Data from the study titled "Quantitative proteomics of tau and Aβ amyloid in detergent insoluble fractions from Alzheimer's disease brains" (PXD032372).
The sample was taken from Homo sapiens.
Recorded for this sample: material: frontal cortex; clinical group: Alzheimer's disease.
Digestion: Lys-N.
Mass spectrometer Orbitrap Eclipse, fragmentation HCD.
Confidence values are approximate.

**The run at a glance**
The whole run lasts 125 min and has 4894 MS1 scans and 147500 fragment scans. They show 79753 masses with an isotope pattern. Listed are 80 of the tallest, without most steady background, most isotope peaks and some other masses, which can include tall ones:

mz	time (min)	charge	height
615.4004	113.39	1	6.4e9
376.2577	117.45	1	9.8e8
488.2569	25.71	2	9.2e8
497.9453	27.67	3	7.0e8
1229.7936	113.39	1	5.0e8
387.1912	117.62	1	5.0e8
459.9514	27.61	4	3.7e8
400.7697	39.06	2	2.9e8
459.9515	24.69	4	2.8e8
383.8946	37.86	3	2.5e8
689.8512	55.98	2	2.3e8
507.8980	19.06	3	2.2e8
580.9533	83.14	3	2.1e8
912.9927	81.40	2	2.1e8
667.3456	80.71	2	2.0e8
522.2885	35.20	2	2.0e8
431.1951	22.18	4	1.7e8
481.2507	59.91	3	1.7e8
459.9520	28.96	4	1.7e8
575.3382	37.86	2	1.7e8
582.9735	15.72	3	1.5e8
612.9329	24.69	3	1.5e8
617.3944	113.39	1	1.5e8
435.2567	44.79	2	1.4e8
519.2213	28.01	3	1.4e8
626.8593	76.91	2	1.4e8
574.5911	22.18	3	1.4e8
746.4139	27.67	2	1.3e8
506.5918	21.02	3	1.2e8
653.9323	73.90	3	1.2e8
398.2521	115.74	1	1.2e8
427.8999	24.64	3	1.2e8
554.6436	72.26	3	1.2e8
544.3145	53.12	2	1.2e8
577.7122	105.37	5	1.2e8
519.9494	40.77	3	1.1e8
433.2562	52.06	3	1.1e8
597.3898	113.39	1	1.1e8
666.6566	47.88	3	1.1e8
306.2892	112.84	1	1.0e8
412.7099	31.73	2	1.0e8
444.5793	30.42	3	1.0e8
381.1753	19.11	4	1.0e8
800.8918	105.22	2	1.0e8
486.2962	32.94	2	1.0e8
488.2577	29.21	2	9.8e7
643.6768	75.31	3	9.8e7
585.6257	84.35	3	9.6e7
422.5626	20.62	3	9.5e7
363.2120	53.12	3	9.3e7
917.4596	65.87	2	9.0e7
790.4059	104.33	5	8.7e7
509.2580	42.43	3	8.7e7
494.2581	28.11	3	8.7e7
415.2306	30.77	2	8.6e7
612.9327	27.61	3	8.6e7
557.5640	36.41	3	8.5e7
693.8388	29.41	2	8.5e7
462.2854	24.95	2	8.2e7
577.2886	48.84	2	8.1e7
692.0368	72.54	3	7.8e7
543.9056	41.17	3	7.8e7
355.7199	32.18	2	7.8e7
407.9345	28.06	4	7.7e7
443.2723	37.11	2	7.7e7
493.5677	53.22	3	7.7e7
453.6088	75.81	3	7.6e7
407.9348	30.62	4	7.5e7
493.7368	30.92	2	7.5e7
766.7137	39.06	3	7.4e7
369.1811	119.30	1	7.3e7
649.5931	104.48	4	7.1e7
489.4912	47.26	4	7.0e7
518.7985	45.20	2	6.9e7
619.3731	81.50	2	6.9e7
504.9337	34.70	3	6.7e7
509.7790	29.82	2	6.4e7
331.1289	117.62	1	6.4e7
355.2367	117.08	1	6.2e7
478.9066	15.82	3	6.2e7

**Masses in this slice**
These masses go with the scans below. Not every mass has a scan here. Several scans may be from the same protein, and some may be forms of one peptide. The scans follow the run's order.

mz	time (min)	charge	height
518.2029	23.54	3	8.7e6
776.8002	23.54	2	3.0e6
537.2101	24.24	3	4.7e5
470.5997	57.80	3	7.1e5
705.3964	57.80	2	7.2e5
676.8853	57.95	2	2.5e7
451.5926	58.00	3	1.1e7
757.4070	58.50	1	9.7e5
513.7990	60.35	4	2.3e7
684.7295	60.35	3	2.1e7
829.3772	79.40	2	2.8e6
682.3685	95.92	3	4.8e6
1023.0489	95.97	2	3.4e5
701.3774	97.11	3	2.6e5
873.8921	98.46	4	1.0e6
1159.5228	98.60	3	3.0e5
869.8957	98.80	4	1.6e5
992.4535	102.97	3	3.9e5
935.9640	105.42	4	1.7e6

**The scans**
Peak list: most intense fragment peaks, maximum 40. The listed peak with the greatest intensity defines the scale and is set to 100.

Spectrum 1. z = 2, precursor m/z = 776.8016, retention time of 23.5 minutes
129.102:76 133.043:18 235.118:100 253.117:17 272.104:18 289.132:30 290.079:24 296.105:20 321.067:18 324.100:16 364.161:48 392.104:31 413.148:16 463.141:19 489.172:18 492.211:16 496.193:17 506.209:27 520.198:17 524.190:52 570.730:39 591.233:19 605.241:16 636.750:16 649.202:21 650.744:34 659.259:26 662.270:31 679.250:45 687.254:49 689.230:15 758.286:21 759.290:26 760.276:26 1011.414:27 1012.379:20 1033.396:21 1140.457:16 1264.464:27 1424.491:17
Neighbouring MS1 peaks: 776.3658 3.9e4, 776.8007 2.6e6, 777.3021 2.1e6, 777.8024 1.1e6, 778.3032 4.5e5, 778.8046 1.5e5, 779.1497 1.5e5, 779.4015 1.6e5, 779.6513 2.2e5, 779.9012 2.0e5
Proposed sequence: KC(cam)C(cam)AAADPHEC(cam)YA
Chance of being right: 0.99
Not ruled out: none close
Source protein: Albumin (ALB, P02768)
Interpreted peaks: 253.117: y2, 413.148: y3, 679.250: y5, 1033.396: y9, 1264.464: y11, 1424.491: y12, 289.132: b2, 520.198: b4, 591.233: b5, 662.270: b6, 1011.414: b9, 506.209: b9²⁺, 1140.457: b10, 570.730: b10²⁺, 650.744: b11²⁺, 758.286: y6-H2O, 272.104: b2-NH3, 759.290: b7-H2O, 760.276: b7-NH3, 235.118: internal PH, 290.079: internal EC(cam), 296.105: internal C(cam)Y-CO, 321.067: internal C(cam)C(cam), 324.100: internal C(cam)Y, 364.161: internal PHE, 392.104: internal C(cam)C(cam)A, 463.141: internal C(cam)C(cam)AA, 524.190: internal PHEC(cam), 687.254: internal PHEC(cam)Y, 133.043: immonium C(cam)

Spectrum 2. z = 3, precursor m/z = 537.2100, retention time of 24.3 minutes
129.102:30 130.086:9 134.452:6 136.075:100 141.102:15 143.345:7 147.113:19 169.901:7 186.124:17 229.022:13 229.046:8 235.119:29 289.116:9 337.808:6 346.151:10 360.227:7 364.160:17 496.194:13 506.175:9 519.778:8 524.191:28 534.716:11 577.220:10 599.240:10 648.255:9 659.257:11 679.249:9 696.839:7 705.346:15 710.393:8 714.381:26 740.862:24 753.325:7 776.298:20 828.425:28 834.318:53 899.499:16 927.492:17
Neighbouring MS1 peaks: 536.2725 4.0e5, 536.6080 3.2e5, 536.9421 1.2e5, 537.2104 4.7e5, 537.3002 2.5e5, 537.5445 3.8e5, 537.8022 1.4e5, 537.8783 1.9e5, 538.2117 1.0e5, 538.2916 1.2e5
Compared with scan 1, this peptide measures about 57.02 Da heavier. Shared peaks include scan 1's y5. Shifted by that mass, divided by the ion's charge: that scan's b2 to 346.151, b4 to 577.220, b5 to 648.255, b9²⁺ to 534.716, b10²⁺ to 599.240.
Proposed sequence: (cam)-KC(cam)C(cam)AAADPHEC(cam)YA
Chance of being right: 0.65
Not ruled out: K(cam)C(cam)C(cam)AAADPHEC(cam)YA (0.20)
Positional isomers that this scan does not fully resolve.
Source protein: Albumin (ALB, P02768)
Interpreted peaks (best match): 679.249: y5, 776.298: y6, 186.124: b1, 346.151: b2, 506.175: b3, 577.220: b4, 289.116: b4²⁺, 648.255: b5, 834.318: b7, 534.716: b9²⁺, 599.240: b10²⁺, 235.119: internal PH, 364.160: internal PHE, 524.191: internal PHEC(cam), 136.075: immonium Y

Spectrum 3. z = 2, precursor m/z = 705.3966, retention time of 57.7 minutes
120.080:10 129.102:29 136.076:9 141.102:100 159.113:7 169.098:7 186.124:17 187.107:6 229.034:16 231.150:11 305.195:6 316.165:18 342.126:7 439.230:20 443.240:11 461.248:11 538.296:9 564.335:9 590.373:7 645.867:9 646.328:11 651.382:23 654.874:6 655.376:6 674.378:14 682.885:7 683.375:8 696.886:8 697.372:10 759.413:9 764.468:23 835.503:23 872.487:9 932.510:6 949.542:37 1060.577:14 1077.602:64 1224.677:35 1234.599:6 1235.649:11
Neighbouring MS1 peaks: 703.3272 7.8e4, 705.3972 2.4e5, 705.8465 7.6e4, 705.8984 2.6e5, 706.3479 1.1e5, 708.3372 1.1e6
Proposed sequence: (cam)-KFQNALLVRYT
Chance of being right: 0.85
Not ruled out: none close
Source protein: Albumin (ALB, P02768)
Interpreted peaks: 439.230: y3, 538.296: y4, 651.382: y5, 764.468: y6, 835.503: y7, 949.542: y8, 1077.602: y9, 1224.677: y10, 186.124: b1, 461.248: b3, 646.328: b5, 759.413: b6, 872.487: b7, 564.335: b9²⁺, 645.867: b10²⁺, 932.510: y8-NH3, 1060.577: y9-NH3, 316.165: b2-NH3, 443.240: b3-H2O, 305.195: a2, 696.886: precursor-NH3²⁺, 120.080: immonium F, 136.076: immonium Y

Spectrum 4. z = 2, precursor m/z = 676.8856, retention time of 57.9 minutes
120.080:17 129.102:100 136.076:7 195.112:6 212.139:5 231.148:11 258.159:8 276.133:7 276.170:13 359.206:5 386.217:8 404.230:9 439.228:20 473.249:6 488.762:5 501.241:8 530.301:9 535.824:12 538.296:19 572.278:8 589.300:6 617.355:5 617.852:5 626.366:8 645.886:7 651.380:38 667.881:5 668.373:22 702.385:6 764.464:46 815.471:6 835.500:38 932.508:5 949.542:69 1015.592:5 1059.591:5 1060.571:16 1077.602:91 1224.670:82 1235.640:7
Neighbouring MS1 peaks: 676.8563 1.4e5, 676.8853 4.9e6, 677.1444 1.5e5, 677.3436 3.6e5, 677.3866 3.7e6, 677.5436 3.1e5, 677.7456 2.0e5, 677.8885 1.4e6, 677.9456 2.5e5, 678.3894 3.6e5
Against scan 3, the neutral mass is about 57.02 Da lighter. Recurring here: scan 3's y3, y4, y5, y6, y7, y8, y9 and y10. Moved by the same mass, divided by the ion's charge: that scan's b3 to 404.230, b6 to 702.385, b7 to 815.471, b9²⁺ to 535.824, b10²⁺ to 617.355.
Proposed sequence: KFQNALLVRYT
Chance of being right: 0.99
Not ruled out: none close
Source protein: Albumin (ALB, P02768)
Interpreted peaks: 439.228: y3, 538.296: y4, 651.380: y5, 764.464: y6, 835.500: y7, 949.542: y8, 1077.602: y9, 1224.670: y10, 276.170: b2, 404.230: b3, 702.385: b6, 815.471: b7, 535.824: b9²⁺, 617.355: b10²⁺, 932.508: y8-NH3, 1059.591: y9-H2O, 1060.571: y9-NH3, 530.301: y9-H2O²⁺, 258.159: b2-H2O, 386.217: b3-H2O, 501.241: b4-NH3, 572.278: b5-NH3, 667.881: precursor-H2O²⁺, 668.373: precursor-NH3²⁺, 276.133: internal FQ, 120.080: immonium F, 136.076: immonium Y, 617.852: b10²⁺ isotope

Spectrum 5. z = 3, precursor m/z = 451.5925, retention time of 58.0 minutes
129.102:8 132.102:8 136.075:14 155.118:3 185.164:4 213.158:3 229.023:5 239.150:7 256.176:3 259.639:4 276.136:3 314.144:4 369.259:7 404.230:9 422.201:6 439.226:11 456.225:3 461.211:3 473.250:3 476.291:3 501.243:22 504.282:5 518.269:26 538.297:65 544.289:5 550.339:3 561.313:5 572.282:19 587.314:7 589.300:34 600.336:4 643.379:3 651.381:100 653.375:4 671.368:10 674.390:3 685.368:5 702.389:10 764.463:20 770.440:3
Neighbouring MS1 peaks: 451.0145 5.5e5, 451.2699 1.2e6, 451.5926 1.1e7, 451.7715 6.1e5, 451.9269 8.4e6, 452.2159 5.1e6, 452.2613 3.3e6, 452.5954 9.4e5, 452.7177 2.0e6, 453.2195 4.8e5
The same neutral mass as scan 4, at another charge and at about the same time. The peaks in common include that scan's b3, b6, y3, y4, y5 and y6.
Proposed sequence: KFQNALLVRYT
Chance of being right: 0.99
Not ruled out: none close
Source protein: Albumin (ALB, P02768)
Interpreted peaks: 439.226: y3, 538.297: y4, 651.381: y5, 764.463: y6, 404.230: b3, 518.269: b4, 259.639: b4²⁺, 589.300: b5, 702.389: b6, 422.201: y3-NH3, 501.243: b4-NH3, 572.282: b5-NH3, 685.368: b6-NH3, 561.313: a5, 185.164: internal LV-CO, 213.158: internal LV, 256.176: internal VR, 276.136: internal FQ, 314.144: internal QNA, 369.259: internal LVR, 461.211: internal FQNA, 136.075: immonium Y

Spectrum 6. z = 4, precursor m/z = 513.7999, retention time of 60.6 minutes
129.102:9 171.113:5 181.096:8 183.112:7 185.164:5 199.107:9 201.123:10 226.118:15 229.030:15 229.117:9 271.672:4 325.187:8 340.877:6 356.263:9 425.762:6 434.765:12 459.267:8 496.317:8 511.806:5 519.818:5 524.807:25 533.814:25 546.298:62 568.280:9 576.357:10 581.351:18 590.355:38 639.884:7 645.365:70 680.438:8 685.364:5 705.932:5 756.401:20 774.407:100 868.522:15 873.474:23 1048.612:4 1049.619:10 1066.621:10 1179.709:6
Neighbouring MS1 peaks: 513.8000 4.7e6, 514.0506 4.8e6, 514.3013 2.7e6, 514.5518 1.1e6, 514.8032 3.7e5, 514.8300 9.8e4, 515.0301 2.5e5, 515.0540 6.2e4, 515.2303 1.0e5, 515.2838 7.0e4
Proposed sequence: KKVPQVSTPTLVEVSRNLG
Chance of being right: 0.99
Not ruled out: none close
Source protein: Albumin (ALB, P02768)
Interpreted peaks: 459.267: y4, 546.298: y5, 645.365: y6, 774.407: y7, 873.474: y8, 129.102: b2²⁺, 356.263: b3, 680.438: b6, 868.522: b8, 434.765: b8²⁺, 1066.621: b10, 533.814: b10²⁺, 1179.709: b11, 590.355: b11²⁺, 639.884: b12²⁺, 171.113: y2-H2O, 756.401: y7-H2O, 425.762: b8-H2O²⁺, 1048.612: b10-H2O, 524.807: b10-H2O²⁺, 581.351: b11-H2O²⁺, 181.096: internal TP-H2O, 199.107: internal TP, 201.123: internal VE-CO, 226.118: internal PQ, 229.117: internal VE, 325.187: internal VPQ

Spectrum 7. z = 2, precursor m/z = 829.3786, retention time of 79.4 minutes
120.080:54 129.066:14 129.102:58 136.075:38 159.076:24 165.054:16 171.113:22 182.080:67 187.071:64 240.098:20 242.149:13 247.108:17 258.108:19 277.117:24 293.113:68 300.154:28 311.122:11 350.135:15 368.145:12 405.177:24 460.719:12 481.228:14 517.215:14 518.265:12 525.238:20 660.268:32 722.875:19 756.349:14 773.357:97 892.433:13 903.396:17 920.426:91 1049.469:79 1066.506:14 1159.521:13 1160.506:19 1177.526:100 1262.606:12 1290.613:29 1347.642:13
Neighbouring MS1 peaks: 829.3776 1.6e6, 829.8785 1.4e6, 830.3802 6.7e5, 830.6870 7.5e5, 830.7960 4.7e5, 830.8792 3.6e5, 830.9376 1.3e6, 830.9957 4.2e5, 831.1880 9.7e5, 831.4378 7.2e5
Proposed sequence: KQNC(cam)ELFEQLGEY
Chance of being right: 0.99
Not ruled out: none close
Source protein: Albumin (ALB, P02768)
Interpreted peaks: 182.080: y1, 311.122: y2, 368.145: y3, 481.228: y4, 660.268: b5, 773.357: b6, 920.426: b7, 460.719: b7²⁺, 1049.469: b8, 525.238: b8²⁺, 1177.526: b9, 1290.613: b10, 1347.642: b11, 293.113: y2-H2O, 350.135: y3-H2O, 903.396: b7-NH3, 1159.521: b9-H2O, 1160.506: b9-NH3, 892.433: a7, 159.076: internal GE-CO, 171.113: internal LG, 187.071: internal GE, 240.098: internal EQ-H2O, 242.149: internal QL, 258.108: internal EQ, 277.117: internal FE, 300.154: internal LGE, 405.177: internal FEQ, 120.080: immonium F, 136.075: immonium Y

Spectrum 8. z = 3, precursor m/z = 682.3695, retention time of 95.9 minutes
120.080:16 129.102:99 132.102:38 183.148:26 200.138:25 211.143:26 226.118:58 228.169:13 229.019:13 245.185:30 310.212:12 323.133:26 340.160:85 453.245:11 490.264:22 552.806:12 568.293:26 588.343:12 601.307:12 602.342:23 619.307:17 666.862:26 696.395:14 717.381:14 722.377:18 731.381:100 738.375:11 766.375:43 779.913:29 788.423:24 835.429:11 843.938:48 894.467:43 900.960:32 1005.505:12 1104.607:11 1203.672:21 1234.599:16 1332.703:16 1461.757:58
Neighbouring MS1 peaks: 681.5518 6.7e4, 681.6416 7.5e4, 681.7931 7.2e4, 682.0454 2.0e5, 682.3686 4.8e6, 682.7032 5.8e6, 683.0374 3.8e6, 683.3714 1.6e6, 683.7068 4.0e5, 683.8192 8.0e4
Proposed sequence: KVFDEFKPLVEEPQNLI
Chance of being right: 0.99
Not ruled out: none close
Source protein: Albumin (ALB, P02768)
Interpreted peaks: 132.102: y1, 245.185: y2, 228.169: b2, 490.264: b4, 619.307: b5, 766.375: b6, 894.467: b7, 1104.607: b9, 552.806: b9²⁺, 1203.672: b10, 602.342: b10²⁺, 666.862: b11²⁺, 1461.757: b12, 731.381: b12²⁺, 779.913: b13²⁺, 843.938: b14²⁺, 900.960: b15²⁺, 211.143: b2-NH3, 722.377: b12-H2O²⁺, 835.429: b14-NH3²⁺, 738.375: a6, 226.118: internal PQ, 310.212: internal PLV, 340.160: internal PQN, 453.245: internal PQNL, 568.293: internal PLVEE, 120.080: immonium F

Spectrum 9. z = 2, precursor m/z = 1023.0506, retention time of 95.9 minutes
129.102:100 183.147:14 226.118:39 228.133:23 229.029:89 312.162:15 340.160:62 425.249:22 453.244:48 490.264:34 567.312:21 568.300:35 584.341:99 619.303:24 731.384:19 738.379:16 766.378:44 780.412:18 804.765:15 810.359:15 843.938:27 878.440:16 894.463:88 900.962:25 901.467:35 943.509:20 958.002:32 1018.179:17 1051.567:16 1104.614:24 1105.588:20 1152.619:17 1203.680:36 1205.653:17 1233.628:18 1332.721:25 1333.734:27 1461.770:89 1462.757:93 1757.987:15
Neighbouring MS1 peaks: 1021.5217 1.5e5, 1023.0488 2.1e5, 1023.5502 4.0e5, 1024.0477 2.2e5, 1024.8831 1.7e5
The same neutral mass as scan 8, at another charge and at about the same time. Recurring here: scan 8's b6, b7, b9, b10, b12, b12²⁺, b14²⁺ and b15²⁺.
Proposed sequence: KVFDEFKPLVEEPQNLI
Chance of being right: 0.99
Not ruled out: none close
Source protein: Albumin (ALB, P02768)
Interpreted peaks: 584.341: y5, 490.264: b4, 619.303: b5, 766.378: b6, 894.463: b7, 1104.614: b9, 1203.680: b10, 1332.721: b11, 1461.770: b12, 731.384: b12²⁺, 843.938: b14²⁺, 900.962: b15²⁺, 567.312: y5-NH3, 738.379: a6, 340.160: internal PQN, 453.244: internal PQNL, 568.300: internal PLVEE, 901.467: b15²⁺ isotope, 1333.734: b11 isotope

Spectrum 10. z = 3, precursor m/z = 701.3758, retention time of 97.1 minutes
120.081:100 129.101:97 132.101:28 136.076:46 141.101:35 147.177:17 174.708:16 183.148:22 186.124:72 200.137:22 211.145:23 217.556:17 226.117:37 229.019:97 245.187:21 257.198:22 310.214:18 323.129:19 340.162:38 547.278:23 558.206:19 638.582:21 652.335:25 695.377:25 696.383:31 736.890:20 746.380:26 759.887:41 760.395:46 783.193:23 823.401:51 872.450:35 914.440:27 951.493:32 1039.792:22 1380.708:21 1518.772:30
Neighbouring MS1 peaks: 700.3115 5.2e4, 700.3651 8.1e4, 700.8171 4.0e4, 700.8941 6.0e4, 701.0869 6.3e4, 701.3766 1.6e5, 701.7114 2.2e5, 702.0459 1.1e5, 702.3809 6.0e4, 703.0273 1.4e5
Proposed sequence: (cam)-KVFDEFKPLVEEPQNLI
Chance of being right: 0.40
Not ruled out: KVFD(cam)EFKPLVEEPQNLI (0.20); K(cam)VFDEFKPLVEEPQNLI (0.15); KVFDE(cam)FKPLVEEPQNLI (0.05)
Positional isomers that this scan does not fully resolve.
Source protein: Albumin (ALB, P02768)
Interpreted peaks (best match): 132.101: y1, 245.187: y2, 186.124: b1, 547.278: b4, 823.401: b6, 951.493: b7, 695.377: b11²⁺, 1518.772: b12, 759.887: b12²⁺, 872.450: b14²⁺, 257.198: a2, 310.214: internal PLV, 340.162: internal PQN, 120.081: immonium F, 760.395: b12²⁺ isotope

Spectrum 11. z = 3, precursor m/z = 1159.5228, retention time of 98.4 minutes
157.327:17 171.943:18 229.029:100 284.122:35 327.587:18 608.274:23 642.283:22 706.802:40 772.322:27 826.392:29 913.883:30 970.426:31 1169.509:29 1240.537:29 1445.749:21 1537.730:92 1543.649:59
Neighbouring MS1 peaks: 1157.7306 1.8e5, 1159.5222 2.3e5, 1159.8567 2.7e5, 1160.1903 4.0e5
Proposed sequence: KSHC(cam)IAEVENDEMPADLPSLAADFVESKDVC(cam)
Chance of being right: 0.90
Not ruled out: none close
Source protein: Albumin (ALB, P02768)
Interpreted peaks: 608.274: y5, 1169.509: y10, 1240.537: y11, 1537.730: y14, 826.392: b7, 642.283: b11²⁺, 706.802: b12²⁺, 1543.649: b13, 772.322: b13²⁺, 913.883: b16²⁺, 970.426: b17²⁺, 284.122: internal PAD

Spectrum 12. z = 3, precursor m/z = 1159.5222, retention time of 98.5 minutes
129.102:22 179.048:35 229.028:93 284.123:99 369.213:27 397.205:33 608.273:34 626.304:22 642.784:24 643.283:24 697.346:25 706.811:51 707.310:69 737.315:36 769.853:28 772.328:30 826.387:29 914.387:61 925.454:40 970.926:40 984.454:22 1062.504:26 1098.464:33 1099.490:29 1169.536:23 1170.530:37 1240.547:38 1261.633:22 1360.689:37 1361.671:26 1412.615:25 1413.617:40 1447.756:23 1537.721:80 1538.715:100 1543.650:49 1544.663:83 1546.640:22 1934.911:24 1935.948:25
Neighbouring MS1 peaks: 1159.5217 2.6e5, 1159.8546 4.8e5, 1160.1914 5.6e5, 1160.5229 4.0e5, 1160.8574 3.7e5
The same precursor as scan 11 and at about the same time. Recurring here: scan 11's b7, b12²⁺, b13, b13²⁺, y5, y11 and y14.
Proposed sequence: KSHC(cam)IAEVENDEMPADLPSLAADFVESKDVC(cam)
Chance of being right: 0.90
Not ruled out: none close
Source protein: Albumin (ALB, P02768)
Interpreted peaks: 179.048: y1, 608.273: y5, 737.315: y6, 1098.464: y9, 1169.536: y10, 1240.547: y11, 1537.721: y14, 626.304: b5, 697.346: b6, 826.387: b7, 925.454: b8, 1412.615: b12, 706.811: b12²⁺, 1543.650: b13, 772.328: b13²⁺, 284.123: internal PAD, 369.213: internal PSLA, 397.205: internal PADL, 707.310: b12²⁺ isotope, 1413.617: b12 isotope, 1538.715: y14 isotope, 1544.663: b13 isotope

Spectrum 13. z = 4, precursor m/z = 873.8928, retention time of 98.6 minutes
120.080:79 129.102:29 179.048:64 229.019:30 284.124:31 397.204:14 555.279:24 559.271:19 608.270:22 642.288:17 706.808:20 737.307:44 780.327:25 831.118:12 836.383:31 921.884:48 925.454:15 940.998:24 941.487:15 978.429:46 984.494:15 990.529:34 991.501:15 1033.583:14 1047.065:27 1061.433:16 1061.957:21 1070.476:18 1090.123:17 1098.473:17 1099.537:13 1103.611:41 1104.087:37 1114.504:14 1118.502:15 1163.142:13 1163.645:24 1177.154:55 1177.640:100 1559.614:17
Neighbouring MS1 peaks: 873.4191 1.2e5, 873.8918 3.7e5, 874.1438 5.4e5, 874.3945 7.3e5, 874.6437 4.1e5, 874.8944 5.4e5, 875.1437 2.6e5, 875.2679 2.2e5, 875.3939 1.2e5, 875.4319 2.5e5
Against scan 11, this peptide measures about 16.00 Da heavier. Shared peaks include that scan's b11²⁺, b12²⁺ and y5. Shifted by that mass, divided by the ion's charge: scan 11's b13²⁺ to 780.327, b16²⁺ to 921.884, b17²⁺ to 978.429.
Proposed sequence: KSHC(cam)IAEVENDEM(ox)PADLPSLAADFVESKDVC(cam)
Chance of being right: 0.90
Not ruled out: none close
Source protein: Albumin (ALB, P02768)
Interpreted peaks: 179.048: y1, 608.270: y5, 737.307: y6, 836.383: y7, 1098.473: y9, 925.454: b8, 642.288: b11²⁺, 706.808: b12²⁺, 780.327: b13²⁺, 921.884: b16²⁺, 978.429: b17²⁺, 1070.476: b19²⁺, 1061.957: b19-NH3²⁺, 1118.502: b20-NH3²⁺, 284.124: internal PAD, 555.279: internal PSLAAD, 120.080: immonium F

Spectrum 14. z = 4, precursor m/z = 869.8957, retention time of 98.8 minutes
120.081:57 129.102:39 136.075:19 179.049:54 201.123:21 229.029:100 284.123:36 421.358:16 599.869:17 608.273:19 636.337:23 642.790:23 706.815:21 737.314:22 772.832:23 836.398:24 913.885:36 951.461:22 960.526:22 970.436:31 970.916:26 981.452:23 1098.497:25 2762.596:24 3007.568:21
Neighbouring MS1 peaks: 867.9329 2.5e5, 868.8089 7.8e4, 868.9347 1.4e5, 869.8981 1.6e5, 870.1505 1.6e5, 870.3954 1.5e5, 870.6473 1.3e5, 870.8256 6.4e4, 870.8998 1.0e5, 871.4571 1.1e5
Same neutral mass as scan 11, in a different charge state and at about the same time. Shared peaks include scan 11's b12²⁺, b16²⁺, b17²⁺ and y5.
Proposed sequence: KSHC(cam)IAEVENDEMPADLPSLAADFVESKDVC(cam)
Chance of being right: 0.90
Not ruled out: none close
Source protein: Albumin (ALB, P02768)
Interpreted peaks: 179.049: y1, 608.273: y5, 737.314: y6, 836.398: y7, 1098.497: y9, 706.815: b12²⁺, 913.885: b16²⁺, 970.436: b17²⁺, 284.123: internal PAD, 120.081: immonium F

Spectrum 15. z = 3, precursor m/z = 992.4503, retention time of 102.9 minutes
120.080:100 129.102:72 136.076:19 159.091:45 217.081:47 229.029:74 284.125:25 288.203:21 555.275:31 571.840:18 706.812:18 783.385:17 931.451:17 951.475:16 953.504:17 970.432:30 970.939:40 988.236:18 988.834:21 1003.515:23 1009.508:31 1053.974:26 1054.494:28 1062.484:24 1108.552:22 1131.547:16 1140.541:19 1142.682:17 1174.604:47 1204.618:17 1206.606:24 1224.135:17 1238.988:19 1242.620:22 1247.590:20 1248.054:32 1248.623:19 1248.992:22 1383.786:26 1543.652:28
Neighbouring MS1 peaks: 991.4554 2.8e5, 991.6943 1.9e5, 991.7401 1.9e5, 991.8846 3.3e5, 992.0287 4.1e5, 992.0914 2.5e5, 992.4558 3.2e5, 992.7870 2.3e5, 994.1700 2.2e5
Proposed sequence: KSHC(cam)IAEVENDEMPADLPSLAADFVES via the M+1 peak
Chance of being right: 0.60
Not ruled out: none close
Source protein: Albumin (ALB, P02768), if the peptide is right
Interpreted peaks: 1054.494: b9, 706.812: b12²⁺, 1543.652: b13, 970.432: b17²⁺, 1062.484: b19²⁺, 217.081: y2-H2O, 1053.974: b19-NH3²⁺, 284.125: internal PAD, 555.275: internal PSLAAD, 120.080: immonium F, 970.939: b17²⁺ isotope

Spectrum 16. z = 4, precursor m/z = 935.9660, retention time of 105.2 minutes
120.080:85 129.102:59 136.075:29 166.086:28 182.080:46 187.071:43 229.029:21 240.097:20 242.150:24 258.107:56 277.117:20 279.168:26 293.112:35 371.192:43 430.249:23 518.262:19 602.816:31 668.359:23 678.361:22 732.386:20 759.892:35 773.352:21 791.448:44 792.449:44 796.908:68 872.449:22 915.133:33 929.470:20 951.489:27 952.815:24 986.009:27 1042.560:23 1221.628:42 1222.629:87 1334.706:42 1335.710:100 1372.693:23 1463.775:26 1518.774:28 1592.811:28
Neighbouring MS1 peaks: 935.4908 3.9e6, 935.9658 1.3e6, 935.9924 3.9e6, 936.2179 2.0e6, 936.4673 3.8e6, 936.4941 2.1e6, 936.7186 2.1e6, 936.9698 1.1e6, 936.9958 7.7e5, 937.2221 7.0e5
Proposed sequence: KVFD(cam)EFKPLVEEPQNLIKQNC(cam)ELFEQLGEY
Chance of being right: 0.10
Not ruled out: KVFDEFK(cam)PLVEEPQNLIKQNC(cam)ELFEQLGEY (0.10); KVFDE(cam)FKPLVEEPQNLIKQNC(cam)ELFEQLGEY (0.10)
Positional isomers that this scan does not fully resolve.
Source protein: Albumin (ALB, P02768), if the peptide is right
Interpreted peaks (best match): 182.080: y1, 951.489: b7, 1518.774: b12, 759.892: b12²⁺, 872.449: b14²⁺, 929.470: b15²⁺, 986.009: b16²⁺, 1042.560: b17²⁺, 915.133: b22³⁺, 952.815: b23³⁺, 293.112: y2-H2O, 371.192: internal EQL, 518.262: internal LFEQ, 120.080: immonium F, 136.075: immonium Y

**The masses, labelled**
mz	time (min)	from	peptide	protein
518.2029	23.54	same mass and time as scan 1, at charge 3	KC(cam)C(cam)AAADPHEC(cam)YA	ALB
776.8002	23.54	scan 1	KC(cam)C(cam)AAADPHEC(cam)YA	ALB
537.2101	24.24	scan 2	(cam)-KC(cam)C(cam)AAADPHEC(cam)YA (site uncertain)	ALB
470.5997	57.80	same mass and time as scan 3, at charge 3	(cam)-KFQNALLVRYT	ALB
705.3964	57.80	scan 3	(cam)-KFQNALLVRYT	ALB
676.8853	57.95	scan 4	KFQNALLVRYT	ALB
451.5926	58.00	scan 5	KFQNALLVRYT	ALB
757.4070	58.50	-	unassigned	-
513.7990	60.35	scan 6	KKVPQVSTPTLVEVSRNLG	ALB
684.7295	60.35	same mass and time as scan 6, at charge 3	KKVPQVSTPTLVEVSRNLG	ALB
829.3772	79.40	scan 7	KQNC(cam)ELFEQLGEY	ALB
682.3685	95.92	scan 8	KVFDEFKPLVEEPQNLI	ALB
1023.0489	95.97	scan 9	KVFDEFKPLVEEPQNLI	ALB
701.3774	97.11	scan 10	(cam)-KVFDEFKPLVEEPQNLI (site uncertain)	ALB
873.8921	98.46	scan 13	KSHC(cam)IAEVENDEM(ox)PADLPSLAADFVESKDVC(cam)	ALB
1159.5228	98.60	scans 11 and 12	KSHC(cam)IAEVENDEMPADLPSLAADFVESKDVC(cam)	ALB
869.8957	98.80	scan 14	KSHC(cam)IAEVENDEMPADLPSLAADFVESKDVC(cam)	ALB
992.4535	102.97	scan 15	KSHC(cam)IAEVENDEMPADLPSLAADFVES via the M+1 peak (uncertain)	ALB, if the peptide is right
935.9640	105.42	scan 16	KVFD(cam)EFKPLVEEPQNLIKQNC(cam)ELFEQLGEY (only a guess)	ALB, if the peptide is right

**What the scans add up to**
- Scans 1, 2, 3, 4, 5, 6, 7, 8, 9, 10, 11, 12, 13 and 14: 6 peptides of Albumin (ALB, P02768). These scans cover residues 310-340 and 383-455 of its 609 residues. Scans 15 and 16 may belong here too.